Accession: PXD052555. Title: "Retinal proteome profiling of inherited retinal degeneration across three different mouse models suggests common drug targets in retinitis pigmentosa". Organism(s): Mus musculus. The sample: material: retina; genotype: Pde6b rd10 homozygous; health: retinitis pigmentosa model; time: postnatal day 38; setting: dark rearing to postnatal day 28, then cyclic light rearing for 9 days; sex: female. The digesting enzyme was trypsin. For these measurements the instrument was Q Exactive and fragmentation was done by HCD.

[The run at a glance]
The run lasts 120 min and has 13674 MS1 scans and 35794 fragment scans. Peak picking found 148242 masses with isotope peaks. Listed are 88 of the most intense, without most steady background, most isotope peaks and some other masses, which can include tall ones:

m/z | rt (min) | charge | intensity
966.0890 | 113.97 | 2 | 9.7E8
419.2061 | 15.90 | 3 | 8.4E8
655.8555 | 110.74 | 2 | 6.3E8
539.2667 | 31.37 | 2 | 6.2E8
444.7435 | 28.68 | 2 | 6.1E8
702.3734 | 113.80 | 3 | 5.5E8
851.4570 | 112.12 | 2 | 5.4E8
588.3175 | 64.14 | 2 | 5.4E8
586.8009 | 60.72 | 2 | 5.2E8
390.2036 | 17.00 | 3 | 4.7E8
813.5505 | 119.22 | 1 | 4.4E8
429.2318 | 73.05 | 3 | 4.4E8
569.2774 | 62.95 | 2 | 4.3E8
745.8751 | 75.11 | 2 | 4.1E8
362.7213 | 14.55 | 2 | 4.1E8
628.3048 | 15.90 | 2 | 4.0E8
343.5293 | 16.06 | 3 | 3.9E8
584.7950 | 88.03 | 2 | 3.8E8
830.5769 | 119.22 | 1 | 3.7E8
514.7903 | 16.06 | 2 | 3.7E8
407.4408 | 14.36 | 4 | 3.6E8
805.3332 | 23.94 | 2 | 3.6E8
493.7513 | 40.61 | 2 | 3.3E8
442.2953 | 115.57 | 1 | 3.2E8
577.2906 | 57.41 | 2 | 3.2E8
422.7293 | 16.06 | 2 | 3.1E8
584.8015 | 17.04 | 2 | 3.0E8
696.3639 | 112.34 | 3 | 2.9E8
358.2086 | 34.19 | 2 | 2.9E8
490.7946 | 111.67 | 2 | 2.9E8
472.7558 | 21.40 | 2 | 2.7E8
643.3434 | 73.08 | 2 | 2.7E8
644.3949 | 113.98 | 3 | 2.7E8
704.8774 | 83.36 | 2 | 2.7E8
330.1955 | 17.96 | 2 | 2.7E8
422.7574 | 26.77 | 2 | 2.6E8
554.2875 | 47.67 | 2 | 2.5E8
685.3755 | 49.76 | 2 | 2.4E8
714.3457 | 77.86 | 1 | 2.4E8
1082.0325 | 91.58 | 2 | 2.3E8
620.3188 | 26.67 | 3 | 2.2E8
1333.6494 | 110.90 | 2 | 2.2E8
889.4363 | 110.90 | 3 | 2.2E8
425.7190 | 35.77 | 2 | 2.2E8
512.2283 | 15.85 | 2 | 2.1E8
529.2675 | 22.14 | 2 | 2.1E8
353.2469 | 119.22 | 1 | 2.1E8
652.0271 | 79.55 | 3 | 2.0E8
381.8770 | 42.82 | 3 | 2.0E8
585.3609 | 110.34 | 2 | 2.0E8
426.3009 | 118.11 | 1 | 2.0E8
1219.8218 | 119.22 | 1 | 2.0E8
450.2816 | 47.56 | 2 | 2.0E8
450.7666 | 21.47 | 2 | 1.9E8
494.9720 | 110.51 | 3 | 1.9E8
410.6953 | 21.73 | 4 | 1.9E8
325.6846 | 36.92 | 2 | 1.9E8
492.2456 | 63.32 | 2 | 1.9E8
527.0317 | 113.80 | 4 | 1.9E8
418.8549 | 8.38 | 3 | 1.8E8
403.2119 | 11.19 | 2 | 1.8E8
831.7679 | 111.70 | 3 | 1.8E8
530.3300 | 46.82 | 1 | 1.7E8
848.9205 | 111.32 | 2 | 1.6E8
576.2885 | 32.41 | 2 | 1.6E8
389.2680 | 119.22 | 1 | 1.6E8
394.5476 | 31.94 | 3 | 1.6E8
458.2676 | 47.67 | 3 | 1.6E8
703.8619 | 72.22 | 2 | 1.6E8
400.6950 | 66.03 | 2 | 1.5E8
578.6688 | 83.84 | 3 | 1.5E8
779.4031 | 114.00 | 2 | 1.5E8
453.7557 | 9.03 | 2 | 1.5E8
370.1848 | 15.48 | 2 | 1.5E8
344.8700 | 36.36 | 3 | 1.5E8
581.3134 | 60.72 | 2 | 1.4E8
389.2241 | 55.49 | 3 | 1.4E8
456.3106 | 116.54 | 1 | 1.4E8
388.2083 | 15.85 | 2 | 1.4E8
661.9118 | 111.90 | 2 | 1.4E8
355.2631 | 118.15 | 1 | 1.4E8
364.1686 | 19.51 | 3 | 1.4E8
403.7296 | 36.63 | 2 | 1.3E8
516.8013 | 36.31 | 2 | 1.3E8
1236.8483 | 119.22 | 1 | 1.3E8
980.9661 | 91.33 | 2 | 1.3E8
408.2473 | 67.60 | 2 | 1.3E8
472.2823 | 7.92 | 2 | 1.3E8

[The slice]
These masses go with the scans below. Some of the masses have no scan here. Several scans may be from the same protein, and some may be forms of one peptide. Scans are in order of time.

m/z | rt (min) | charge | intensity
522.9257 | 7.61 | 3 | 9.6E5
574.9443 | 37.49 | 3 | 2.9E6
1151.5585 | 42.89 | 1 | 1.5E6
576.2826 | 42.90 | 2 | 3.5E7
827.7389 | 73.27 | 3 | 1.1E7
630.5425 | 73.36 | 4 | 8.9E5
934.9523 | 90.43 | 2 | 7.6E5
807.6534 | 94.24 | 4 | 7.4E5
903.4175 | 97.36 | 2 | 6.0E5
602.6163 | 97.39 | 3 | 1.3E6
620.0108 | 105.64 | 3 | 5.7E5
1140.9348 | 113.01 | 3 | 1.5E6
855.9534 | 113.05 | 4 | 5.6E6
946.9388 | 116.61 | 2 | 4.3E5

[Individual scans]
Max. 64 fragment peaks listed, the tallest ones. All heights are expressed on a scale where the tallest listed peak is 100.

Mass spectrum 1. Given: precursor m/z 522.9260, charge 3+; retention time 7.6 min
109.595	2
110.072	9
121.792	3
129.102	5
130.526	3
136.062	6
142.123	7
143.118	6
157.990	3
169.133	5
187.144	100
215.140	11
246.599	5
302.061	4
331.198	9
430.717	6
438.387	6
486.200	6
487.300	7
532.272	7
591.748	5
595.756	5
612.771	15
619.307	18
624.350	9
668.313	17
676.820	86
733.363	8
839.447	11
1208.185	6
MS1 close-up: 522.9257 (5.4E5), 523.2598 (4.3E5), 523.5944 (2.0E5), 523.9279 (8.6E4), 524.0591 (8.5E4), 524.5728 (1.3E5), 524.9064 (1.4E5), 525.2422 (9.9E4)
Sequence: TIDSSSHSQHRPSK, near certain, 99%
Fragment annotation: {"immonium H": 110.072, "y1-H2O": 129.102, "a2": 187.144, "b2": 215.140, "y3": 331.198, "y4": 487.300, "y9 2+": 532.272, "y11 2+": 619.307, "y12-NH3 2+": 668.313, "y12 2+": 676.820, "y13 2+": 733.363, "y7": 839.447}

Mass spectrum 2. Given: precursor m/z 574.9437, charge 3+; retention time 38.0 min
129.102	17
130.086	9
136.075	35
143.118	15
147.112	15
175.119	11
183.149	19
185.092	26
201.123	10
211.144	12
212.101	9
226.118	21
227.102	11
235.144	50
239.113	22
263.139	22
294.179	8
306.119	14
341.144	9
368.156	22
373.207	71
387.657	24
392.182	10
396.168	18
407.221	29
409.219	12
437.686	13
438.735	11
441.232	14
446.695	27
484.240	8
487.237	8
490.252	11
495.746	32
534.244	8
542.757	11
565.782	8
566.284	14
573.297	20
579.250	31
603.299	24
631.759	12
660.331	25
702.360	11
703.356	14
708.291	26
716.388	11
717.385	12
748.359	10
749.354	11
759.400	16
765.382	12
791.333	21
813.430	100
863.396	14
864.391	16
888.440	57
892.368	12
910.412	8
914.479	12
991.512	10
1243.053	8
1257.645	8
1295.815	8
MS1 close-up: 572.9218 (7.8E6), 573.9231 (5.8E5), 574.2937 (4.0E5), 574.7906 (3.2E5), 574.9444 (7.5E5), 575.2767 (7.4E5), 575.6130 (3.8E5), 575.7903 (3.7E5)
Sequence: HTEPNETTPLTEPEK, near certain, 99%
Fragment annotation: {"y1-H2O": 129.102, "y1-NH3": 130.086, "y1": 147.112, "b2": 239.113, "EPN internal": 341.144, "b3": 368.156, "y3": 373.207, "b7-H2O 2+": 396.168, "y7 2+": 407.221, "PLTE internal": 441.232, "b8-H2O 2+": 446.695, "y4-H2O": 484.240, "b5": 579.250, "y5": 603.299, "b6": 708.291, "b7-H2O": 791.333, "y7": 813.430, "b8-H2O": 892.368, "y8": 914.479}

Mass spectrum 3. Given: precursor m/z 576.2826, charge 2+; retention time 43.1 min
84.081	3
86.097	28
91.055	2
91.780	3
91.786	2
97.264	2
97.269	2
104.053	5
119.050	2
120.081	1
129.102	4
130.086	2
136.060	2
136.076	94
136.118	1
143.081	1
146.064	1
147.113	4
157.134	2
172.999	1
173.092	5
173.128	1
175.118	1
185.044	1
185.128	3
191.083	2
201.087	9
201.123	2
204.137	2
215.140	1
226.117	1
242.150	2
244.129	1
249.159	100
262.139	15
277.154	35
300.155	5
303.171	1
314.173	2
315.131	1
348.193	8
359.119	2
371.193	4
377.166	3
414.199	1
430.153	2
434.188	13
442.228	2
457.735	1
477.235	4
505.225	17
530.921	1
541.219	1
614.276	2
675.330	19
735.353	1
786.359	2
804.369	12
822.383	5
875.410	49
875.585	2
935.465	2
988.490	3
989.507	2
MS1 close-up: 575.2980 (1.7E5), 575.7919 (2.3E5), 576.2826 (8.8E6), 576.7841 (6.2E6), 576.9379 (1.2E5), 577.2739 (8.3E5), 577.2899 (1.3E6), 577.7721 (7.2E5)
Sequence: YLAEVAAGDDK, near certain, 99%
Fragment annotation: {"immonium K-NH3": 84.081, "immonium L/I": 86.097, "y1-H2O": 129.102, "y1-NH3": 130.086, "immonium Y": 136.076, "AA internal": 143.081, "y1": 147.113, "LA-CO internal": 157.134, "AE-CO internal": 173.092, "LA internal": 185.128, "AE internal": 201.087, "VAA internal": 242.150, "y2-H2O": 244.129, "a2": 249.159, "y2": 262.139, "b2": 277.154, "AEV internal": 300.155, "LAE internal": 314.173, "AAGD internal": 315.131, "b3": 348.193, "AGDD internal": 359.119, "AEVA internal": 371.193, "y3": 377.166, "y4": 434.188, "b4": 477.235, "y5": 505.225, "y7": 675.330, "y8-H2O": 786.359, "y8": 804.369, "y9": 875.410, "y10": 988.490}

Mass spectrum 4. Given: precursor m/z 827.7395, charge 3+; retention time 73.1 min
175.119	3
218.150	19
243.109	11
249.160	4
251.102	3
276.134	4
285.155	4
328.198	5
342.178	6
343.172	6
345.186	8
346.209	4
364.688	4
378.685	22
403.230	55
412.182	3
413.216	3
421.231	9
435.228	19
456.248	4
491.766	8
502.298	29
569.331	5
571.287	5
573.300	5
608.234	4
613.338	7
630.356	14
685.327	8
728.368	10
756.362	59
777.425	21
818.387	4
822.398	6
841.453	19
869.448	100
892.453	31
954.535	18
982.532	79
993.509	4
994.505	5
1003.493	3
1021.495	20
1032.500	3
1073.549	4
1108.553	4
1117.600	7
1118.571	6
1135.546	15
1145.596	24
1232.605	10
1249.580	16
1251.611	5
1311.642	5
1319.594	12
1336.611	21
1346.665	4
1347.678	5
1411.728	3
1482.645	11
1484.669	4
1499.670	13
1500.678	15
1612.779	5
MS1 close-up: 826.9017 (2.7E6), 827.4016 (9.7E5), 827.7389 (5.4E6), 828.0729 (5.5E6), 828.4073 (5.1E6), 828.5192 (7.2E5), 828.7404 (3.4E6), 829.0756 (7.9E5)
Sequence: TSRPENAIIYSNNEDFQVGQAK, near certain, 99%
Fragment annotation: {"y2": 218.150, "YS internal": 251.102, "FQ internal": 276.134, "QVG internal": 285.155, "y3-H2O": 328.198, "b3": 345.186, "y3": 346.209, "b7 2+": 378.685, "y4": 403.230, "PENA internal": 412.182, "QVGQ internal": 413.216, "b8 2+": 435.228, "b9 2+": 491.766, "y5": 502.298, "b5": 571.287, "b10 2+": 573.300, "y6": 630.356, "b6": 685.327, "a7": 728.368, "b7": 756.362, "y7": 777.425, "a8": 841.453, "b8": 869.448, "y8": 892.453, "a9": 954.535, "b9": 982.532, "y9-H2O": 1003.493, "y9": 1021.495, "a10": 1117.600, "y10": 1135.546, "b10": 1145.596, "y11": 1249.580, "y12-NH3": 1319.594, "y12": 1336.611, "b12": 1346.665, "b12 M+1": 1347.678, "y13-NH3": 1482.645, "y13": 1499.670, "y13 M+1": 1500.678}

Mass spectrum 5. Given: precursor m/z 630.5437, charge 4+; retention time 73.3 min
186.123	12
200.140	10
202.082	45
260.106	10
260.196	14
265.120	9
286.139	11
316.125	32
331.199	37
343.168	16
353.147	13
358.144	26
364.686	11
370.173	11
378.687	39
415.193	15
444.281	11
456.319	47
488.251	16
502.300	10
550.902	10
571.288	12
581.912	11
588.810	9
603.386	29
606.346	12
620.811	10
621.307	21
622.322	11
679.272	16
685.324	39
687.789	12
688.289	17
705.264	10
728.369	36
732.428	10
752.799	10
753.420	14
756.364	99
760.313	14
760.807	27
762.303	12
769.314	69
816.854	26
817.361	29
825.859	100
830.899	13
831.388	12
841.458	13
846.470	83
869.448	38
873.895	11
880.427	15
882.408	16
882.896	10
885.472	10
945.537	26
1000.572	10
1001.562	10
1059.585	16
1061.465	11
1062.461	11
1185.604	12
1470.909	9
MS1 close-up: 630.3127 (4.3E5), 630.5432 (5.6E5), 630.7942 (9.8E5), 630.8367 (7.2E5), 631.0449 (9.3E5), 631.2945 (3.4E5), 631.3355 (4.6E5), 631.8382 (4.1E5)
Sequence: TSRPENAIIYSNNEDFQVGQAK + a potassium ion in place of a proton (+37.956 Da) (site open), toss-up, 40%
Fragment annotation: {"y2-H2O": 200.140, "SN internal": 202.082, "SNN internal": 316.125, "b6 2+": 343.168, "b7-NH3 2+": 370.173, "b7 2+": 378.687, "y5": 502.300, "b5": 571.288, "y12-NH3 2+": 679.272, "b6": 685.324, "y12 2+": 687.789, "y12 2+ M+1": 688.289, "a7": 728.369, "b7": 756.364, "y13-H2O 2+": 760.313, "y13-NH3 2+": 760.807, "y13 2+": 769.314, "y14-H2O 2+": 816.854, "y14-NH3 2+": 817.361, "y14 2+": 825.859, "a8": 841.458, "b8": 869.448, "y15-NH3 2+": 873.895, "y15 2+": 882.408}

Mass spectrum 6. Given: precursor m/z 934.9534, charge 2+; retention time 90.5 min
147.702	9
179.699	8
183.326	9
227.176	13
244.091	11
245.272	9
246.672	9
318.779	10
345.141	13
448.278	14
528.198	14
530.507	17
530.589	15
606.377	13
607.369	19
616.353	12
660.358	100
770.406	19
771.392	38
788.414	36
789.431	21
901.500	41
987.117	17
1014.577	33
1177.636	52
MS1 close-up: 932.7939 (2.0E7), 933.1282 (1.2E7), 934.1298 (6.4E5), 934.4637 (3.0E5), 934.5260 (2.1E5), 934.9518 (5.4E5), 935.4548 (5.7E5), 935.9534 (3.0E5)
Sequence: GGETSEMYLIQPDTSIK, near certain, 99%
Fragment annotation: {"LI internal": 227.176, "b3": 244.091, "b4": 345.141, "y4": 448.278, "y6": 660.358, "y7-H2O": 770.406, "y7-NH3": 771.392, "y7": 788.414, "y8": 901.500, "y9": 1014.577, "y10": 1177.636}

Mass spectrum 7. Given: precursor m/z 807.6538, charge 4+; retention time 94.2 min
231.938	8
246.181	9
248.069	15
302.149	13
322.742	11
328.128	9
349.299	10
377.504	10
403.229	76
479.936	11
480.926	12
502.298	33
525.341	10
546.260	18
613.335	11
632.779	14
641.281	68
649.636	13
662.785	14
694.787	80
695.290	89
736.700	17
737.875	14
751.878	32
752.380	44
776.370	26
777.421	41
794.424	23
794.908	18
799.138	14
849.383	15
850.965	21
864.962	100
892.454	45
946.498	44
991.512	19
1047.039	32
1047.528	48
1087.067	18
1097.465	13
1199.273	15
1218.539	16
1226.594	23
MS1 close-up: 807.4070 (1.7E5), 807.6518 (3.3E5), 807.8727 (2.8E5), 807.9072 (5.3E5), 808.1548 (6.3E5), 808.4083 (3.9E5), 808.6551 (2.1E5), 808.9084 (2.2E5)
Against scan 4, the neutral mass is about 746.39 Da heavier. The peaks in common include that scan's y4, y5, y7 and y8. Shifted by that mass, divided by the ion's charge: scan 4's b7 2+ to 751.878 (b13 2+ here), b9 2+ to 864.962 (b15 2+ here), b10 2+ to 946.498 (b16 2+ here).
Sequence: GIC[+57.0215]FIRTSRPENAIIYSNNEDFQVGQAK, very likely, 90%
Fragment annotation: {"y4": 403.229, "y5": 502.298, "y6-NH3": 613.335, "b13 2+": 751.878, "b13 2+ M+1": 752.380, "y7": 777.421, "b15 2+": 864.962, "y8": 892.454, "b16 2+": 946.498, "b18 2+": 1047.039}

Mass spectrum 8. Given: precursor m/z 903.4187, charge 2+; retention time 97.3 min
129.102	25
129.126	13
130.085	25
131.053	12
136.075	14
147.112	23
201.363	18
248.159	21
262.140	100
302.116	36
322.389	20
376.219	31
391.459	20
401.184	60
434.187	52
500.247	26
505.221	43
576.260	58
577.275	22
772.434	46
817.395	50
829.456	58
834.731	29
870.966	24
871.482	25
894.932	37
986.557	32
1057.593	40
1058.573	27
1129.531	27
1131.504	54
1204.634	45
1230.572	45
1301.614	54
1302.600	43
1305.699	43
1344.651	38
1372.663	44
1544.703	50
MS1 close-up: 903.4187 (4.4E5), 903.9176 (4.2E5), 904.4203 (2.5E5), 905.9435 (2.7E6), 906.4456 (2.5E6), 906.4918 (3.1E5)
Against scan 3, this peptide measures about 654.27 Da heavier. Recurring here: scan 3's y1, y2, y4 and y5. Moved by the same mass: that scan's b4 to 1131.504 (b9 here).
Sequence: GDYYRYLAEVAAGDDK, very likely, 90%
Fragment annotation: {"y1-H2O": 129.102, "y1-NH3": 130.085, "immonium Y": 136.075, "y1": 147.112, "y2": 262.140, "y4": 434.187, "y5": 505.221, "y6": 576.260, "y14 2+": 817.395, "b9": 1131.504, "b10": 1230.572, "b11": 1301.614, "a12": 1344.651, "b12": 1372.663, "b14": 1544.703}

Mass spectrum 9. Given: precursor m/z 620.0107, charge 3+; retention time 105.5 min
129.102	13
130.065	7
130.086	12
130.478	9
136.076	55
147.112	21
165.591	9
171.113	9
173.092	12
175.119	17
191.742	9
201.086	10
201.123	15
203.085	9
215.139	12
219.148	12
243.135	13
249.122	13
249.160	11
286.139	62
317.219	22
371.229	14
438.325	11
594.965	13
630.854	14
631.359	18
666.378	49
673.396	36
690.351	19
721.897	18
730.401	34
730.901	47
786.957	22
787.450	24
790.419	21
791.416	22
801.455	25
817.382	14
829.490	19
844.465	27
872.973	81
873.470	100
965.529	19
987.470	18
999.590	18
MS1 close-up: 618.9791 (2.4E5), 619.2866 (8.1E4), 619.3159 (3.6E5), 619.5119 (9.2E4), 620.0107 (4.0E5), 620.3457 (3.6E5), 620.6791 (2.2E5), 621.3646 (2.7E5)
Sequence: IGDLQAFVGRDAGGIAGLK, near certain, 99%
Fragment annotation: {"y1-H2O": 129.102, "y1-NH3": 130.086, "y1": 147.112, "b2": 171.113, "b3": 286.139, "y3": 317.219, "y4-NH3": 371.229, "y13 2+": 630.854, "y13 2+ M+1": 631.359, "y14 2+": 666.378, "y15-NH3 2+": 721.897, "y15 2+": 730.401, "y15 2+ M+1": 730.901, "y16 2+": 786.957, "b17-NH3 2+": 791.416, "y9": 801.455, "b8": 844.465, "y18 2+": 872.973, "y18 2+ M+1": 873.470}

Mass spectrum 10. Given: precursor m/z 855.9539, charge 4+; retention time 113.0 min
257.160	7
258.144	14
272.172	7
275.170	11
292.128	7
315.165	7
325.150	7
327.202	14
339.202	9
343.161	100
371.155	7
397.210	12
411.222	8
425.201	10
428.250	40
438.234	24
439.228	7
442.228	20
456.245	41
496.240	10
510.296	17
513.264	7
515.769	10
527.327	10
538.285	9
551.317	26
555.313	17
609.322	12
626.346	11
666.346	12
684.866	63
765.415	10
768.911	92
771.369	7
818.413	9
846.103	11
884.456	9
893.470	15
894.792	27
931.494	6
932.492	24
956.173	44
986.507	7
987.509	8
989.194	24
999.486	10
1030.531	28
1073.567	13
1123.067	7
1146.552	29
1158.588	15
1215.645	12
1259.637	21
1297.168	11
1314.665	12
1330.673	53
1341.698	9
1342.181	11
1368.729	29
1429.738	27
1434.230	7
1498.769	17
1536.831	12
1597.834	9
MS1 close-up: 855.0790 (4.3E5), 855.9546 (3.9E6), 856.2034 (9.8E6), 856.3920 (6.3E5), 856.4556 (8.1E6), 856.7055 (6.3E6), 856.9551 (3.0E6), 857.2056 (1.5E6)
Sequence: LDNLVAIFDINRLGQSDPAPLQHQVDIYQK, near certain, 99%
Fragment annotation: {"y2-H2O": 257.160, "y2-NH3": 258.144, "y2": 275.170, "YQ internal": 292.128, "a3": 315.165, "b3-H2O": 325.150, "NLV internal": 327.202, "PLQ internal": 339.202, "b3": 343.161, "SDPA internal": 371.155, "a4": 428.250, "y3": 438.234, "DNLV internal": 442.228, "b4": 456.245, "y8 2+": 515.769, "b5-NH3": 538.285, "y4": 551.317, "b5": 555.313, "b6-NH3": 609.322, "b6": 626.346, "y5": 666.346, "y11 2+": 684.866, "y6": 765.415, "y13 2+": 768.911, "y7": 893.470, "y23 3+": 894.792, "y24 3+": 932.492, "y25 3+": 956.173, "y26 3+": 989.194, "y8": 1030.531, "y9": 1158.588, "y22-NH3 2+": 1259.637, "y11": 1368.729}

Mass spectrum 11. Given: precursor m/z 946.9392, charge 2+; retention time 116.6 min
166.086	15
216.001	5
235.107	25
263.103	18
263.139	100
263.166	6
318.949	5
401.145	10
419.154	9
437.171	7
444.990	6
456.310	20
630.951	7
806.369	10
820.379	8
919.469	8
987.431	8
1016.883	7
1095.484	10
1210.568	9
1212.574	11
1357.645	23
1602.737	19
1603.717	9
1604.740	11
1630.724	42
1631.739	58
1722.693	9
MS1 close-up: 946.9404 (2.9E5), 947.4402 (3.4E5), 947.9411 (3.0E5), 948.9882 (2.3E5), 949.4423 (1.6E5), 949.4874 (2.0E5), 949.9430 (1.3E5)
Sequence: DFSSVFQYLREEEPF, near certain, 99%
Fragment annotation: {"y1": 166.086, "a2": 235.107, "b2": 263.103, "y2": 263.139, "b4-H2O": 419.154, "b4": 437.171, "y6": 806.369, "y9": 1210.568, "y10": 1357.645, "a13": 1602.737, "b13": 1630.724, "b13 M+1": 1631.739}

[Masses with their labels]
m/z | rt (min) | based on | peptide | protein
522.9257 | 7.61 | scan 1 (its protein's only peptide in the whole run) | TIDSSSHSQHRPSK | Zfp185 (rests on one peptide)
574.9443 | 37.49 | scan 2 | HTEPNETTPLTEPEK | a variant or close relative of Ncam1
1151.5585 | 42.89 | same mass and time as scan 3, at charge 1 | YLAEVAAGDDK | Ywhaz
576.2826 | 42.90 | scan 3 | YLAEVAAGDDK | Ywhaz
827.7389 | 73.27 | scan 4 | TSRPENAIIYSNNEDFQVGQAK | Tkt
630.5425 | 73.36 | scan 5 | TSRPENAIIYSNNEDFQVGQAK with a potassium ion in place of a proton (+37.956 Da) (unlocalised) (only a guess) | Tkt, if the peptide is right
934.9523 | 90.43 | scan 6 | GGETSEMYLIQPDTSIK | Fgb
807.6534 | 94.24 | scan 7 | GIC[+57.0215]FIRTSRPENAIIYSNNEDFQVGQAK | Tkt
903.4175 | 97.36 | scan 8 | GDYYRYLAEVAAGDDK | Ywhaz
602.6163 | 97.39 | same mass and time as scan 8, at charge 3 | GDYYRYLAEVAAGDDK | Ywhaz
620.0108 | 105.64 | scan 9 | IGDLQAFVGRDAGGIAGLK | Slc3a2
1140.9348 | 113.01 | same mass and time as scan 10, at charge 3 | LDNLVAIFDINRLGQSDPAPLQHQVDIYQK | Tkt
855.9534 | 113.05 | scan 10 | LDNLVAIFDINRLGQSDPAPLQHQVDIYQK | Tkt
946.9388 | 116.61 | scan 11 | DFSSVFQYLREEEPF | Hibadh

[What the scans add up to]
- Scans 3 and 8: 2 peptides of 14-3-3 protein zeta/delta (Ywhaz, P63101). These scans cover residues 123-138 of its 245 residues.
- Scans 4, 7 and 10: 3 peptides of Transketolase (Tkt, P40142). These scans cover residues 175-204 and 466-493 of its 623 residues. Scan 5 may belong here too.